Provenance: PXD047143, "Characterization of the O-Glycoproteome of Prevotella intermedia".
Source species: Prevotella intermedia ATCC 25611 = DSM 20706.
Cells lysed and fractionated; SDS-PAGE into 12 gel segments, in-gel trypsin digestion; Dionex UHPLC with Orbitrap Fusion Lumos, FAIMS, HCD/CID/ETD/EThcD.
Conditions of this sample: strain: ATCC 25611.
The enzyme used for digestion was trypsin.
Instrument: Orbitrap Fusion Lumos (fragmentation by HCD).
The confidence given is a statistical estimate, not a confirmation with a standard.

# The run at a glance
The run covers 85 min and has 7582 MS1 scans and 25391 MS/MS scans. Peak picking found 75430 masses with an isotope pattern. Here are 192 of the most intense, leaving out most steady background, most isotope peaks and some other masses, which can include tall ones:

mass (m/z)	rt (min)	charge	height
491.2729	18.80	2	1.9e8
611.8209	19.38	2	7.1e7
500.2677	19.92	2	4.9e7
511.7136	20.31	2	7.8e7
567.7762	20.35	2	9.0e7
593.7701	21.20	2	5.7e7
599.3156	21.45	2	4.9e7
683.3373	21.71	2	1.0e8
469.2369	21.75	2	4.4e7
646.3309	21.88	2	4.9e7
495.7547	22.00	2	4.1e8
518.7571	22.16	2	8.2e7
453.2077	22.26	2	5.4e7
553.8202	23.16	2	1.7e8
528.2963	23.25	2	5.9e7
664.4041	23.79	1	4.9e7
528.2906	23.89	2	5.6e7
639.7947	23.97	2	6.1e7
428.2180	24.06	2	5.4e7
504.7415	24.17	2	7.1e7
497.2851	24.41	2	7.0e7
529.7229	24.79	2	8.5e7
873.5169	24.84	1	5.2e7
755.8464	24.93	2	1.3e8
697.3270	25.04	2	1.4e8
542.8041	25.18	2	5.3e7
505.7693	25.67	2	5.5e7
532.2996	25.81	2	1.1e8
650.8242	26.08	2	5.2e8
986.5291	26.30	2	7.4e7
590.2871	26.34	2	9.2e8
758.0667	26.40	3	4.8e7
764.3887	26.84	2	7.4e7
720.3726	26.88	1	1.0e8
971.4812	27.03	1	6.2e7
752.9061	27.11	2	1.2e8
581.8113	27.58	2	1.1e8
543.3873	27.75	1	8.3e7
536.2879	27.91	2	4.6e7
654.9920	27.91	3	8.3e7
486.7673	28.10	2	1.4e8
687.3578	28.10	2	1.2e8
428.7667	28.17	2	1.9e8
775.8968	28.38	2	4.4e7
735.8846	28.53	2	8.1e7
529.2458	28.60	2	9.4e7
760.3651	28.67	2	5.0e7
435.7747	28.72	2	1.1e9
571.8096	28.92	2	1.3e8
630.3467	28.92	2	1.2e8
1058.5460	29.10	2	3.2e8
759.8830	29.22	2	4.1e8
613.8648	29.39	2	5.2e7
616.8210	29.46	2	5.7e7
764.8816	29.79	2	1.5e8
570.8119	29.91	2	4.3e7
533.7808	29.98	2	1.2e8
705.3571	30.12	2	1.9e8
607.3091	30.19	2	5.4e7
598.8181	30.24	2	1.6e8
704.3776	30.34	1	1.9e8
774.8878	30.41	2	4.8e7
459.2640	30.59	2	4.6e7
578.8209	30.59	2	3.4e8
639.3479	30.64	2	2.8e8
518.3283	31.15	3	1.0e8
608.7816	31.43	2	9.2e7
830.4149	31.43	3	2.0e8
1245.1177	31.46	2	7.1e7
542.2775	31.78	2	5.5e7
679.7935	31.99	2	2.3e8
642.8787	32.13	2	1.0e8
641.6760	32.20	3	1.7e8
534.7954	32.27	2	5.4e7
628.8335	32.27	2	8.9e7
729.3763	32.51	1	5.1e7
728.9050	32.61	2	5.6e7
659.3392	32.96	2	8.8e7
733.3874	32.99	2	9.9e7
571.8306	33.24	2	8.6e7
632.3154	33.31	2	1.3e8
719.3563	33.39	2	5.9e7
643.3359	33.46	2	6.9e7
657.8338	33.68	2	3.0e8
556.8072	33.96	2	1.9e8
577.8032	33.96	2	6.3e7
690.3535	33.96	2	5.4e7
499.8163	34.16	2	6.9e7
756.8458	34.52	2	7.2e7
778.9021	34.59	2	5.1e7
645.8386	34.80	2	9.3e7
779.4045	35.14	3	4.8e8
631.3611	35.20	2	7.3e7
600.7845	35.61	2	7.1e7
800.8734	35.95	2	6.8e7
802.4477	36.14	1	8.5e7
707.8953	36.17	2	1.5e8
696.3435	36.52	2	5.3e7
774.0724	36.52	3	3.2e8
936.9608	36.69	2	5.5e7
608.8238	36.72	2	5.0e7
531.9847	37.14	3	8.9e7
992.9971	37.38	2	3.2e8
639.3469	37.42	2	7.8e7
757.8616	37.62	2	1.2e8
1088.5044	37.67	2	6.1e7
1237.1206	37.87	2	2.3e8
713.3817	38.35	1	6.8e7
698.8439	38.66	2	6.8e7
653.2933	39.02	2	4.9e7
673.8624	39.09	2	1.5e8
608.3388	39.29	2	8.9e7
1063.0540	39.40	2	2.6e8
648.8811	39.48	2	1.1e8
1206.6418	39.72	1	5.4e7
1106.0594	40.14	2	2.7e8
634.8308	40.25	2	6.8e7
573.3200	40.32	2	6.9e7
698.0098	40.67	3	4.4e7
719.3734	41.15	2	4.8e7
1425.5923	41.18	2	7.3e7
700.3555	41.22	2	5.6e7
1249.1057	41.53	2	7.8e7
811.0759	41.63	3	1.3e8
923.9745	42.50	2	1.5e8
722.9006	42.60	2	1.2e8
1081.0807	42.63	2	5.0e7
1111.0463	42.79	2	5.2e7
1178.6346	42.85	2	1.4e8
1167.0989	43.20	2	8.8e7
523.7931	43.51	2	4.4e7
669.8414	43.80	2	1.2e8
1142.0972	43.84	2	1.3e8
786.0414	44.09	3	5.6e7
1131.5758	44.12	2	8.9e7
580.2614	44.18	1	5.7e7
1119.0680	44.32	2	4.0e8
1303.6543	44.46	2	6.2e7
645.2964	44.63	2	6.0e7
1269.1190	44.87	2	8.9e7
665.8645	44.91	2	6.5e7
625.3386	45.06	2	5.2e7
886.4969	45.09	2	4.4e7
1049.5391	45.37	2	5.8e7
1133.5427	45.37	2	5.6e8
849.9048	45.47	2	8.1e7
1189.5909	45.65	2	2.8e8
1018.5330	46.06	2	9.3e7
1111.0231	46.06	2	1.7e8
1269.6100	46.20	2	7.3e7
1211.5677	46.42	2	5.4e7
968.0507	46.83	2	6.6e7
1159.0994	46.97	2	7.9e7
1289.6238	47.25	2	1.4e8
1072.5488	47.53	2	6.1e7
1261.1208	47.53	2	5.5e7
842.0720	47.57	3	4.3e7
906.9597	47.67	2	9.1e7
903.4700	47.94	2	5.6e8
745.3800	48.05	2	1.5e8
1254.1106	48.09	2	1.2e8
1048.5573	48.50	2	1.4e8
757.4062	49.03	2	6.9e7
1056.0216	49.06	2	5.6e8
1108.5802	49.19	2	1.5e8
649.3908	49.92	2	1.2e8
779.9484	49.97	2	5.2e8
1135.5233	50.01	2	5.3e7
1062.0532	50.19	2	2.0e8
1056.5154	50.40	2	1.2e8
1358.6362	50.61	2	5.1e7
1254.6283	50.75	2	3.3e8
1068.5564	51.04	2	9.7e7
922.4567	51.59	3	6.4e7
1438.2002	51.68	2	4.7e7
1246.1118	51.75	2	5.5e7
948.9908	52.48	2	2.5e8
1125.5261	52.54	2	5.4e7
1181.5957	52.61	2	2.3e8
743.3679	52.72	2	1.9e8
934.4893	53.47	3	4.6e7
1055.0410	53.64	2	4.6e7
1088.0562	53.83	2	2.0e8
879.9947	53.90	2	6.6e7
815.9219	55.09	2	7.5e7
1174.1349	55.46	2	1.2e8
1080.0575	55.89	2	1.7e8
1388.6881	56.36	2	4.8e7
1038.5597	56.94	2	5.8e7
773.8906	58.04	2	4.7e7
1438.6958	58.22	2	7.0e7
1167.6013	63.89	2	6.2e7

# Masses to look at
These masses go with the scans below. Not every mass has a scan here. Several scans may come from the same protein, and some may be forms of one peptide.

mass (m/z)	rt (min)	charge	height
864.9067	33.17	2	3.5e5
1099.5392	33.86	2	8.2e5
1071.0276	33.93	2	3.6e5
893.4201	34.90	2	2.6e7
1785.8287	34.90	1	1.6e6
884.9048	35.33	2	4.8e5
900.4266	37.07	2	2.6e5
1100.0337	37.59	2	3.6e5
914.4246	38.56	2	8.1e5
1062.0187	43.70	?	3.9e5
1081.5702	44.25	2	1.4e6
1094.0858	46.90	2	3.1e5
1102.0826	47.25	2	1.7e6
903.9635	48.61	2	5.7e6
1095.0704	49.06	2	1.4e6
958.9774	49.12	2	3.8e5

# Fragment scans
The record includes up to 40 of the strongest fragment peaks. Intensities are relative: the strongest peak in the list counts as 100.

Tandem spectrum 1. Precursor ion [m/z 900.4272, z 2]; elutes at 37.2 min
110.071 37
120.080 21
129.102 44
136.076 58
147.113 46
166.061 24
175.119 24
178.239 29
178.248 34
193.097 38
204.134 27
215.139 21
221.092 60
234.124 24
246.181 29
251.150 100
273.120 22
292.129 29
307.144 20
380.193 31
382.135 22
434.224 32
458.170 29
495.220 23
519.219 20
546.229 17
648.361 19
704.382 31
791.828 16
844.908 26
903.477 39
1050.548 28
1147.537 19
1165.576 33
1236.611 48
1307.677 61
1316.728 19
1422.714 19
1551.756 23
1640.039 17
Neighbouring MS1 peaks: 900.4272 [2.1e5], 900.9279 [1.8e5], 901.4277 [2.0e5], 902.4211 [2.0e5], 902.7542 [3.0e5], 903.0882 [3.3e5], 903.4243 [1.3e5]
Ions assigned:
120.080 → Imm-F
129.102 → y1-18
136.076 → Imm-Y
147.113 → y1
193.097 → a2
221.092 → b2
246.181 → y2
273.120 → int(ASN)
292.129 → b3
546.229 → b6-18
704.382 → y6
903.477 → y8
1050.548 → y9
1165.576 → y10
1236.611 → y11
Ranking:
* GYASNAADFAQSE[Methyl]EVVK (prob. 0.45)
* GYASNAADFAQSEE[Methyl]VVK (prob. 0.45)

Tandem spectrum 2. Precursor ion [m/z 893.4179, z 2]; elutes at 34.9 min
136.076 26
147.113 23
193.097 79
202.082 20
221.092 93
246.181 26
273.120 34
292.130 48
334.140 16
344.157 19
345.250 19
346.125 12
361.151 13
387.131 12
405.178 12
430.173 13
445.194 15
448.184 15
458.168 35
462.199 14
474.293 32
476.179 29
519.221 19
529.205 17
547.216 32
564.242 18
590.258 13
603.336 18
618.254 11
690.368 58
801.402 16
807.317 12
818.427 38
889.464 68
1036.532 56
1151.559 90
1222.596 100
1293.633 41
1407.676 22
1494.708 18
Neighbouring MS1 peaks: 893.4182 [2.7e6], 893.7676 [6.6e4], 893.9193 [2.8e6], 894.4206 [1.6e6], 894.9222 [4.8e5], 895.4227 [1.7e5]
Ions assigned:
136.076 → Imm-Y
147.113 → y1
193.097 → a2
202.082 → int(SN)
221.092 → b2
246.181 → y2
273.120 → int(ASN)
292.130 → b3
334.140 → int(ADF)
344.157 → int(ASNA)
345.250 → y3
346.125 → int(SEE)
361.151 → b4-18
405.178 → int(AADF)
445.194 → int(SEEV)
462.199 → int(DFAQ)
474.293 → y4
476.179 → b5-17
547.216 → b6-17
564.242 → b6
603.336 → y5
618.254 → b7-17
690.368 → y6
801.402 → y7-17
818.427 → y7
889.464 → y8
1036.532 → y9
1151.559 → y10
1222.596 → y11
1293.633 → y12
1407.676 → y13
1494.708 → y14
Ranking:
* GYASNAADFAQSEEVVK (prob. 0.99)

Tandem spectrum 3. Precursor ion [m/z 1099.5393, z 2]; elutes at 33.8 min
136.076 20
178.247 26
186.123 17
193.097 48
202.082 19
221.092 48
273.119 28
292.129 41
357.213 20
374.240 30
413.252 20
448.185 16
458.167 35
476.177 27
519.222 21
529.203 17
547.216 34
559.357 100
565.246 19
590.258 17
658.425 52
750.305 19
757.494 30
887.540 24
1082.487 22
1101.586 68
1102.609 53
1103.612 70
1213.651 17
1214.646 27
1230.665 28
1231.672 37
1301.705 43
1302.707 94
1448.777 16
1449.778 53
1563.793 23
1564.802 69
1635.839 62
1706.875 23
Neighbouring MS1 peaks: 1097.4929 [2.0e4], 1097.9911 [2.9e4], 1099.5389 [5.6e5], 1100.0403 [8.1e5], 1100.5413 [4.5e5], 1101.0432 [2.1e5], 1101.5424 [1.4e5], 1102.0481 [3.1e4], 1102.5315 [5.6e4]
Relative to scan 2, the neutral mass is about 412.24 Da heavier. Recurring here: that scan's b2 and b3. Shifted by that mass: scan 2's y1 to 559.357 (y4 here), y2 to 658.425 (y5 here), y3 to 757.494 (y6 here), y6 to 1102.609 (y9 here), y7 to 1230.665 (y10 here).
Ions assigned:
136.076 → Imm-Y
193.097 → a2
202.082 → int(SN)
221.092 → b2
273.119 → int(ASN)
292.129 → b3
357.213 → y3-17
374.240 → y3
413.252 → int(VK[Carbamidomethyl]Q)
476.177 → b5-17
547.216 → b6-17
559.357 → y4
658.425 → y5
750.305 → b8
757.494 → y6
1102.609 → y9
1103.612 → y9 13C
1213.651 → y10-17
1230.665 → y10
1231.672 → y10 13C
1301.705 → y11
1448.777 → y12
1563.793 → y13
Ranking:
* GYASNAADFAQSEEVVK[Carbamidomethyl]QVK (prob. 0.90)

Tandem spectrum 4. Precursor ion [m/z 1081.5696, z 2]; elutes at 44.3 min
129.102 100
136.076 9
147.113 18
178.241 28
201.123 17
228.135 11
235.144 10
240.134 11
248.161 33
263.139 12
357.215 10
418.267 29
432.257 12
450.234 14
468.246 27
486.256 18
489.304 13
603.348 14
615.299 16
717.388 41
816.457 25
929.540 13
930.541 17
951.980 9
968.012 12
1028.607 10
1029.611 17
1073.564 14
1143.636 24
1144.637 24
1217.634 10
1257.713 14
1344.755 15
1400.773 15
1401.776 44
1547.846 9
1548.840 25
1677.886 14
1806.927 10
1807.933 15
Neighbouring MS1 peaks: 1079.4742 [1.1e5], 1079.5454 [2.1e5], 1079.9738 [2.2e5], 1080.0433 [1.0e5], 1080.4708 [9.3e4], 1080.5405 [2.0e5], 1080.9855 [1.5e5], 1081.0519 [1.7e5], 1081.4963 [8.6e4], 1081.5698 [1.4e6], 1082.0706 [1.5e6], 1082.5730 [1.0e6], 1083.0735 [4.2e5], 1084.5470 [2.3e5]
Ions assigned: nothing assigned
Ranking: unassigned

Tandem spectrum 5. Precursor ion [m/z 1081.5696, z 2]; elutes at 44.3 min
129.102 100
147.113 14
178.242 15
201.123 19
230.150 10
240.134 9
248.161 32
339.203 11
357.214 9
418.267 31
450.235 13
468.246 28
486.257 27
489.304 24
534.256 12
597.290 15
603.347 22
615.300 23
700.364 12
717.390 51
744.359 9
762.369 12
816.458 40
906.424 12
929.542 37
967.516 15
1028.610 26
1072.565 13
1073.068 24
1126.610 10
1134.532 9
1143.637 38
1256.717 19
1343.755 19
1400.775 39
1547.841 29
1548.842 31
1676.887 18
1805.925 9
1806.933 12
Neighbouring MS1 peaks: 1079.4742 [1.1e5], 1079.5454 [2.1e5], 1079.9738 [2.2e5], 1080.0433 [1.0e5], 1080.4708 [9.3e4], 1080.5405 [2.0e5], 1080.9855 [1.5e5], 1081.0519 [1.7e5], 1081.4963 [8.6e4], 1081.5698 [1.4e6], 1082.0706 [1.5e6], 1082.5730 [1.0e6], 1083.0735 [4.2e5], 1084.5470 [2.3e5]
Ions assigned:
129.102 → y1-18
147.113 → y1
201.123 → a2
230.150 → y2-18
248.161 → y2
339.203 → b3-18
357.214 → b3
418.267 → y4
468.246 → b4-18
486.257 → b4
489.304 → y5
534.256 → int(KEEF)
597.290 → b5-18
603.347 → y6
615.300 → b5
700.364 → y7-17
717.390 → y7
744.359 → b6-18
762.369 → b6
816.458 → y8
906.424 → b8
929.542 → y9
967.516 → y18(2+)
1028.610 → y10
1072.565 → p-18(2+)
1073.068 → p-17(2+)
1126.610 → y11-17
1134.532 → b10
1143.637 → y11
1256.717 → y12
1343.755 → y13
1400.775 → y14
1547.841 → y15
1548.842 → y15 13C
1676.887 → y16
1805.925 → y17
1806.933 → y17 13C
Ranking:
* Q[Deamidated]VKEEFGSIDVLVNNAGITK (prob. 0.99)

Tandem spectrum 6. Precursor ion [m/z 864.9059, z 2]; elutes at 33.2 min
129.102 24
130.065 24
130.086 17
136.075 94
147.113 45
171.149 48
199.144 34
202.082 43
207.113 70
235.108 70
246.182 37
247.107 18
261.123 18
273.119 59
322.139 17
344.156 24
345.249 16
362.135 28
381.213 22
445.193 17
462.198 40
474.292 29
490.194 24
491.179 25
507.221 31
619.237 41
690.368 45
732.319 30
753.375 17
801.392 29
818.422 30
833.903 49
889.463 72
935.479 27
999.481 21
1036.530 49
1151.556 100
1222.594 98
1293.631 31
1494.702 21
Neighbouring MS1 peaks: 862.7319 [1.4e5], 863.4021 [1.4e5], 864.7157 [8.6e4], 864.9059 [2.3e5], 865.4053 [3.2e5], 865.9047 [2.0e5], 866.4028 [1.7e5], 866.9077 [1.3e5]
Relative to scan 2, this peptide measures about 57.02 Da lighter. Shared peaks include that scan's y6, y7, y8, y9, y10, y11, y12 and y14. Shifted by that mass: that scan's b3 to 235.108 (b2 here), b6 to 507.221 (b5 here).
Ions assigned:
129.102 → y1-18
130.086 → y1-17
136.075 → Imm-Y
147.113 → y1
171.149 → int(VV-28)
199.144 → int(VV)
202.082 → int(SN)
207.113 → a2
235.108 → b2
246.182 → y2
273.119 → int(ASN)
322.139 → b3
344.156 → int(ASNA)
345.249 → y3
445.193 → int(SEEV)
462.198 → int(DFAQ)
474.292 → y4
490.194 → b5-17
507.221 → b5
690.368 → y6
801.392 → y7-17
818.422 → y7
889.463 → y8
1036.530 → y9
1151.556 → y10
1222.594 → y11
1293.631 → y12
1494.702 → y14
Ranking:
* YASNAADFAQSEEVVK (prob. 0.99)

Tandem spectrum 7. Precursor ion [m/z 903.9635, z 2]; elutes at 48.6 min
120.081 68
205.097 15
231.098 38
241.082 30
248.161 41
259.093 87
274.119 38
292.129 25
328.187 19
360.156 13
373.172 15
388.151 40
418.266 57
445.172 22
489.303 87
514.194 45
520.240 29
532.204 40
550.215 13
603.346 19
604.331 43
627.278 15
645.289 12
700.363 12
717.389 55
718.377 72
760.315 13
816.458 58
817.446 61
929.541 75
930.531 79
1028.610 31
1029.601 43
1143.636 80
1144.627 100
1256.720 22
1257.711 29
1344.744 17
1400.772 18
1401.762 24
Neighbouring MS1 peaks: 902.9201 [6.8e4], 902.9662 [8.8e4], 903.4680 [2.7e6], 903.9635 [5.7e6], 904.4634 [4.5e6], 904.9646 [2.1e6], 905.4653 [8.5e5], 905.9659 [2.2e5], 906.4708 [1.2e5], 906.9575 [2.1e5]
Ions assigned:
120.081 → Imm-F
205.097 → int(FG)
231.098 → a2
241.082 → b2-18
248.161 → y2
259.093 → b2
274.119 → int(FGS-18)
292.129 → int(FGS)
328.187 → int(IDV)
373.172 → int(GSID)
388.151 → b3-18
418.266 → y4
445.172 → b4-18
489.303 → y5
532.204 → b5-18
550.215 → b5
604.331 → y6
645.289 → b6-18
700.363 → y7-18
718.377 → y7
760.315 → b7-18
817.446 → y8
930.531 → y9
1029.601 → y10
1144.627 → y11
1257.711 → y12
1344.744 → y13
1401.762 → y14
Ranking:
* EEFGSIDVLVNN[Deamidated]AGITK (prob. 0.45)
* EEFGSIDVLVN[Deamidated]NAGITK (prob. 0.40)

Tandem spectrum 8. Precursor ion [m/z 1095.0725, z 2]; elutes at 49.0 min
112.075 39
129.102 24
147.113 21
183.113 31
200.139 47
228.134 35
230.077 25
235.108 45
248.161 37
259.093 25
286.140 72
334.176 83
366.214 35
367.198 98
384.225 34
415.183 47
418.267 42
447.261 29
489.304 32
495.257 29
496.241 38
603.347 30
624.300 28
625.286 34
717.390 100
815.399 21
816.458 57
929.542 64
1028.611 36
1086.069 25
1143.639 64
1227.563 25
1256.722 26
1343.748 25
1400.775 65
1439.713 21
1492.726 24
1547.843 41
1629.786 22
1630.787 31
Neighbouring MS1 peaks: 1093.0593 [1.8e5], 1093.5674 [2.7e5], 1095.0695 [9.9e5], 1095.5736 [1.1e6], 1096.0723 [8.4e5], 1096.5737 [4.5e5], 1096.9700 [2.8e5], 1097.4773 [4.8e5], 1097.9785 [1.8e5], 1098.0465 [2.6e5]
Compared with scan 5, this peptide measures about 27.01 Da heavier. Recurring here: that scan's y8, y9, y10, y11, y12, y13, y14 and y15. Shifted by that mass: that scan's b3 to 384.225.
Ions assigned:
129.102 → y1-18
147.113 → y1
200.139 → a2
228.134 → b2
248.161 → y2
259.093 → int(EE)
286.140 → int(K[Formyl]E)
366.214 → b3-18
367.198 → b3-17
384.225 → b3
415.183 → int(K[Formyl]EE)
418.267 → y4
489.304 → y5
495.257 → b4-18
496.241 → b4-17
603.347 → y6
624.300 → b5-18
625.286 → b5-17
717.390 → y7
816.458 → y8
929.542 → y9
1028.611 → y10
1086.069 → p-18(2+)
1143.639 → y11
1256.722 → y12
1343.748 → y13
1400.775 → y14
1547.843 → y15
Ranking:
* QVK[Formyl]EEFGSIDVLVNNAGITK (prob. 0.90)

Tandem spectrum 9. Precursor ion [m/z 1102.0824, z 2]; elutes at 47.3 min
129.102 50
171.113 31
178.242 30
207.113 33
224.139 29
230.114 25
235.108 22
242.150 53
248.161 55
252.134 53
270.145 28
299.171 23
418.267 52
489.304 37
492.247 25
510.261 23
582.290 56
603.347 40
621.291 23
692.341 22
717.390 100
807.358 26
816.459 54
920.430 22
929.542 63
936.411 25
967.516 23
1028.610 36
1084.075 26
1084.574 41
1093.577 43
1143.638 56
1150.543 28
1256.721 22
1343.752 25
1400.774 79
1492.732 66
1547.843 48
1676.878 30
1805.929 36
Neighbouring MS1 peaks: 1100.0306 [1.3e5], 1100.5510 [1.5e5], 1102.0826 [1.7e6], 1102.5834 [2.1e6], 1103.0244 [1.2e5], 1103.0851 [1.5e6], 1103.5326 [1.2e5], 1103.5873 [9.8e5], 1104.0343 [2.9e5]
Ions assigned: nothing assigned
Ranking: no reliable match

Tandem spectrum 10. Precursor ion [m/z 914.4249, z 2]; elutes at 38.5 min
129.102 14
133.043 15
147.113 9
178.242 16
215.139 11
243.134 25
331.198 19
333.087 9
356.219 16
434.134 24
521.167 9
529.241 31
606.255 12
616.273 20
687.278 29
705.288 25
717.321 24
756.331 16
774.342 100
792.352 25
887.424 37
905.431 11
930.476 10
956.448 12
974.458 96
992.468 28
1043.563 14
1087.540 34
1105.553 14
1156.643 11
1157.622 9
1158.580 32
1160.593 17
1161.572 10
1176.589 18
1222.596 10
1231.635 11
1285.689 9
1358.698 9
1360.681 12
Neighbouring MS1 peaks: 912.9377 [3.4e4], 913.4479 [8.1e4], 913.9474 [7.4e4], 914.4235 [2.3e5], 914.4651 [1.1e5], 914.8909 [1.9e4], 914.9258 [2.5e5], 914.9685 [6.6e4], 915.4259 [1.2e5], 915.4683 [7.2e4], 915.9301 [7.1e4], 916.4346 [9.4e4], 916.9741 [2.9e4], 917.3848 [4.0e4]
Ions assigned:
129.102 → y1-18
147.113 → y1
606.255 → b6
905.431 → p-18(2+)
1222.596 → y11
Ranking:
* [Acetyl]-GYASNAADFAQSEEVVK (prob. 0.35)
* something else (prob. 0.65)

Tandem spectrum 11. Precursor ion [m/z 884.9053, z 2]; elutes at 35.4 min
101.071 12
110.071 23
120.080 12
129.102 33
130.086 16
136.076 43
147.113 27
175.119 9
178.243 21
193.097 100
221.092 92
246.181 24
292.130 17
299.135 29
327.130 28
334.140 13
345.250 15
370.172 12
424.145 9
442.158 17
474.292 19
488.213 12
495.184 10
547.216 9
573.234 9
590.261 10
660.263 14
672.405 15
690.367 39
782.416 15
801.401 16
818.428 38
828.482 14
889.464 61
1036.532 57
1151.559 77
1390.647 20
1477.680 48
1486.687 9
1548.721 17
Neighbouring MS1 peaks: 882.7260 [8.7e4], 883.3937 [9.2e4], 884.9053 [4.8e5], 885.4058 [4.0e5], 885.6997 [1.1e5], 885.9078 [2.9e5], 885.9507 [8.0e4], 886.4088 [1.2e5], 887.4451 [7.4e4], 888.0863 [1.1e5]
Relative to scan 2, the neutral mass is about 17.03 Da lighter. Recurring here: that scan's y2, y3, y4, y6, y7, y8, y9 and y10. Shifted by that mass: that scan's b6 to 547.216, y13 to 1390.647, y14 to 1477.680.
Ions assigned:
101.071 → Imm-Q
120.080 → Imm-F
129.102 → y1-18
130.086 → y1-17
136.076 → Imm-Y
147.113 → y1
193.097 → a2
221.092 → b2
246.181 → y2
292.130 → b3
327.130 → int(ASN[Ammonia-loss]A)
334.140 → int(ADF)
345.250 → y3
474.292 → y4
547.216 → b6
690.367 → y6
801.401 → y7-17
818.428 → y7
889.464 → y8
1036.532 → y9
1151.559 → y10
1390.647 → y13
1477.680 → y14
1548.721 → y15
Ranking:
* GYASN[Ammonia-loss]AADFAQSEEVVK (prob. 0.70)
* something else (prob. 0.30)

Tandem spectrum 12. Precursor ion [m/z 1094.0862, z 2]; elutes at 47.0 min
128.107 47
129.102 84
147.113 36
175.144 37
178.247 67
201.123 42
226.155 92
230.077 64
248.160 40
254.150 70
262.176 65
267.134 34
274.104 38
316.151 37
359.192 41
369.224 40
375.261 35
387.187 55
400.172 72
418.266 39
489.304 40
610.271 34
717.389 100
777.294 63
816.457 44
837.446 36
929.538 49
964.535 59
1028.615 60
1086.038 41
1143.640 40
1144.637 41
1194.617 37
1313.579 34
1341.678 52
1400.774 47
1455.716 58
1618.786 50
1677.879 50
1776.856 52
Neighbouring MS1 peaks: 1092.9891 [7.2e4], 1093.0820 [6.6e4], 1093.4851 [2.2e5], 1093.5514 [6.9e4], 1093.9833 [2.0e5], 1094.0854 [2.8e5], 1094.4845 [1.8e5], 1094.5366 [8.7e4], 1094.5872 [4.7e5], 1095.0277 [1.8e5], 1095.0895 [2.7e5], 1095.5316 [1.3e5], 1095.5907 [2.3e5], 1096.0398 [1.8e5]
Against scan 8, the neutral mass is about 1.97 Da lighter. Shared peaks include scan 8's y4, y5, y7, y8, y9, y10, y11 and y14.
Ions assigned:
129.102 → y1-18
147.113 → y1
226.155 → a2
248.160 → y2
254.150 → b2
316.151 → int(SID)
387.187 → int(KEE)
418.266 → y4
489.304 → y5
717.389 → y7
816.457 → y8
929.538 → y9
1028.615 → y10
1143.640 → y11
1144.637 → y11 13C
1400.774 → y14
Ranking:
* [Delta:H(2)C(2)]-QVKEEFGSIDVLVNNAGITK (prob. 0.65)
* something else (prob. 0.35)

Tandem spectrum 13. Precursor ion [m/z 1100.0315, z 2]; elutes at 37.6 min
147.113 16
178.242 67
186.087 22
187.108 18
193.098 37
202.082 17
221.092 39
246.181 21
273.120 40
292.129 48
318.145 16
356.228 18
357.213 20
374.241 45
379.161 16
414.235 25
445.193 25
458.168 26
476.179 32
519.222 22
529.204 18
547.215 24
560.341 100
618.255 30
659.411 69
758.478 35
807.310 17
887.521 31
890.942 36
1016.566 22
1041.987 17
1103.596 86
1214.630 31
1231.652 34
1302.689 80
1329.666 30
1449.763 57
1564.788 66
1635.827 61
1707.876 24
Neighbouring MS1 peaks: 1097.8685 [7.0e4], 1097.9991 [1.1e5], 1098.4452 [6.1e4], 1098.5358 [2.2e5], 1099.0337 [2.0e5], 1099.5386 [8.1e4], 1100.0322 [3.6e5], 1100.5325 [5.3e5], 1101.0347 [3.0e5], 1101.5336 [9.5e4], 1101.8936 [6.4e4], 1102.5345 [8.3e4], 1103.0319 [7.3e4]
Against scan 3, the neutral mass is about 0.98 Da heavier. Recurring here: that scan's b2, b3 and y3. Shifted by that mass: scan 3's y4 to 560.341, y5 to 659.411, y6 to 758.478, y9 to 1103.596, y10 to 1231.652.
Ions assigned:
147.113 → y1
186.087 → int(NA)
193.098 → a2
202.082 → int(SN)
221.092 → b2
246.181 → y2
273.120 → int(ASN)
292.129 → b3
356.228 → y3-18
357.213 → y3-17
374.241 → y3
379.161 → b4
414.235 → int(VK[Carboxymethyl]Q)
445.193 → int(SEEV)
476.179 → b5-17
547.215 → b6-17
560.341 → y4
618.255 → b7-17
659.411 → y5
758.478 → y6
887.521 → y7
1016.566 → y8
1103.596 → y9
1214.630 → y10-17
1231.652 → y10
1302.689 → y11
1449.763 → y12
1564.788 → y13
1635.827 → y14
Ranking:
* GYASNAADFAQSEEVVK[Carboxymethyl]QVK (prob. 0.75)
* something else (prob. 0.25)

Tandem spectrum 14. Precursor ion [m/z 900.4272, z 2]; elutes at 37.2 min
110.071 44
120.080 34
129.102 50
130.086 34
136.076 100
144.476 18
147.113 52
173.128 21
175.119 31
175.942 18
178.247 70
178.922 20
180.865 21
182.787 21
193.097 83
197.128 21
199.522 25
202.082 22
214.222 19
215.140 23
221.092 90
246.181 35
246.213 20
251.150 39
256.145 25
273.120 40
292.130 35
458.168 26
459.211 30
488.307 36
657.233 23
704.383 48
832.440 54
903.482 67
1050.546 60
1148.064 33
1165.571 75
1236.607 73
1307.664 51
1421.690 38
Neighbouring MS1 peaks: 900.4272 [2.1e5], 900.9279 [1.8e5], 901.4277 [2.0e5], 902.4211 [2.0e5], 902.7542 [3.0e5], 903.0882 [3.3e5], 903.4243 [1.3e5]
Compared with scan 2, the neutral mass is about 14.02 Da heavier. Recurring here: scan 2's b2, b3, y1 and y2. Moved by the same mass: that scan's y4 to 488.307, y6 to 704.383, y7 to 832.440, y8 to 903.482, y9 to 1050.546.
Ions assigned:
120.080 → Imm-F
129.102 → y1-18
130.086 → y1-17
136.076 → Imm-Y
147.113 → y1
193.097 → a2
202.082 → int(SN)
221.092 → b2
246.181 → y2
273.120 → int(ASN)
292.130 → b3
459.211 → int(SEE[Methyl]V)
488.307 → y4
704.383 → y6
832.440 → y7
903.482 → y8
1050.546 → y9
1165.571 → y10
1236.607 → y11
1421.690 → y13
Ranking:
* GYASNAADFAQSEE[Methyl]VVK (prob. 0.85)
* something else (prob. 0.15)

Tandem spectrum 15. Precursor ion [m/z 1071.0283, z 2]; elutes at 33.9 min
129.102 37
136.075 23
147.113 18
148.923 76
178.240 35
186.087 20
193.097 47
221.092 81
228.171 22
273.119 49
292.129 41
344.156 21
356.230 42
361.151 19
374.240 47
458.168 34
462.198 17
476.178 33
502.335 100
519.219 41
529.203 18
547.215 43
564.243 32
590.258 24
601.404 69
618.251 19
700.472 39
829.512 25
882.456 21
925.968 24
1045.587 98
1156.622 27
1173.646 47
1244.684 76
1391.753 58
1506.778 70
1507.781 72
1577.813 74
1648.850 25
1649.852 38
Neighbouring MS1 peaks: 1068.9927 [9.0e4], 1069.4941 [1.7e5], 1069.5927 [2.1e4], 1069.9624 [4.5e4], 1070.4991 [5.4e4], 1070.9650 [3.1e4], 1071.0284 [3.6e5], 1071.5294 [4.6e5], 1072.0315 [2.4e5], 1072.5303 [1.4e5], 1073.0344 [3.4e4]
Against scan 3, the neutral mass is about 57.02 Da lighter. Recurring here: that scan's b2, b3 and y3. Moved by the same mass: scan 3's y4 to 502.335, y5 to 601.404, y6 to 700.472, y9 to 1045.587, y10 to 1173.646.
Ions assigned:
129.102 → y1-18
136.075 → Imm-Y
147.113 → y1
186.087 → int(NA)
193.097 → a2
221.092 → b2
228.171 → y2-18
273.119 → int(ASN)
292.129 → b3
344.156 → int(ASNA)
356.230 → y3-18
361.151 → b4-18
374.240 → y3
462.198 → int(DFAQ)
476.178 → b5-17
502.335 → y4
547.215 → b6-17
564.243 → b6
601.404 → y5
618.251 → b7-17
700.472 → y6
829.512 → y7
1045.587 → y9
1156.622 → y10-17
1173.646 → y10
1244.684 → y11
1391.753 → y12
1506.778 → y13
1507.781 → y13 13C
1577.813 → y14
1648.850 → y15
1649.852 → y15 13C
Ranking:
* GYASNAADFAQSEEVVKQVK (prob. 0.99)

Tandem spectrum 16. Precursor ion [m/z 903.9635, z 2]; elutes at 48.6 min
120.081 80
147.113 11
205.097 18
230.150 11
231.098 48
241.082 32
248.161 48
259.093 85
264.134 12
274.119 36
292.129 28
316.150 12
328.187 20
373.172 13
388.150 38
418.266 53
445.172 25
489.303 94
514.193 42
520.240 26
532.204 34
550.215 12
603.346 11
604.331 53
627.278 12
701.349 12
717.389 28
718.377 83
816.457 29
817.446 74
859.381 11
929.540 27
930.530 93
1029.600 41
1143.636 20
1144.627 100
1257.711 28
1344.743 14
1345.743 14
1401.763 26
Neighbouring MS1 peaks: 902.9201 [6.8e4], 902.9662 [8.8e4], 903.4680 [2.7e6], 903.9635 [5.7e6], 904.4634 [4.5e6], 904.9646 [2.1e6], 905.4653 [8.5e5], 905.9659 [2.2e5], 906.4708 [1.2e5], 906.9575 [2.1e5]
Relative to scan 5, this peptide measures about 355.21 Da lighter. The peaks in common include that scan's y1, y2, y4 and y5.
Ions assigned:
120.081 → Imm-F
147.113 → y1
205.097 → int(FG)
230.150 → y2-18
231.098 → a2
241.082 → b2-18
248.161 → y2
259.093 → b2
274.119 → int(FGS-18)
292.129 → int(FGS)
316.150 → int(SID)
328.187 → int(IDV)
373.172 → int(GSID)
388.150 → b3-18
418.266 → y4
445.172 → b4-18
489.303 → y5
532.204 → b5-18
550.215 → b5
604.331 → y6
701.349 → y7-17
718.377 → y7
817.446 → y8
859.381 → b8-18
930.530 → y9
1029.600 → y10
1144.627 → y11
1257.711 → y12
1344.743 → y13
1345.743 → y13 13C
1401.763 → y14
Ranking:
* EEFGSIDVLVNN[Deamidated]AGITK (prob. 0.85)
* EEFGSIDVLVN[Deamidated]NAGITK (prob. 0.10)

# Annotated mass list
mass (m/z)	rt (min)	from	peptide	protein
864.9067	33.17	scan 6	YASNAADFAQSEEVVK	fabG
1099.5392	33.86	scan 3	GYASNAADFAQSEEVVK[Carbamidomethyl]QVK	fabG
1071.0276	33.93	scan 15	GYASNAADFAQSEEVVKQVK	fabG
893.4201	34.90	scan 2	GYASNAADFAQSEEVVK	fabG
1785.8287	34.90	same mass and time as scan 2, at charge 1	GYASNAADFAQSEEVVK	fabG
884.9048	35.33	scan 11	GYASN[Ammonia-loss]AADFAQSEEVVK (uncertain)	fabG, if the peptide is right
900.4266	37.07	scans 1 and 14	GYASNAADFAQSEE[Methyl]VVK	fabG
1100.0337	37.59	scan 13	GYASNAADFAQSEEVVK[Carboxymethyl]QVK (uncertain)	fabG, if the peptide is right
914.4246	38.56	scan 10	[Acetyl]-GYASNAADFAQSEEVVK (only a guess)	fabG, if the peptide is right
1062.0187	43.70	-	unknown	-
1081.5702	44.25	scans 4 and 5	Q[Deamidated]VKEEFGSIDVLVNNAGITK	fabG
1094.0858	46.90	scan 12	[Delta:H(2)C(2)]-QVKEEFGSIDVLVNNAGITK (uncertain)	fabG, if the peptide is right
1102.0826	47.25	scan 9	unknown	-
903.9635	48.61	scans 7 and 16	EEFGSIDVLVNN[Deamidated]AGITK (site uncertain)	fabG
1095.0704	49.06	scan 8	QVK[Formyl]EEFGSIDVLVNNAGITK	fabG
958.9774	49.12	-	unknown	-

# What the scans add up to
- Scans 1, 2, 3, 5, 6, 7, 8, 14, 15 and 16: 5 peptides of 3-oxoacyl-[acyl-carrier-protein] reductase (fabG, A0A0H5BA35). These scans cover residues 60-96 of its 248 residues. Scans 10, 11, 12 and 13 may belong here too.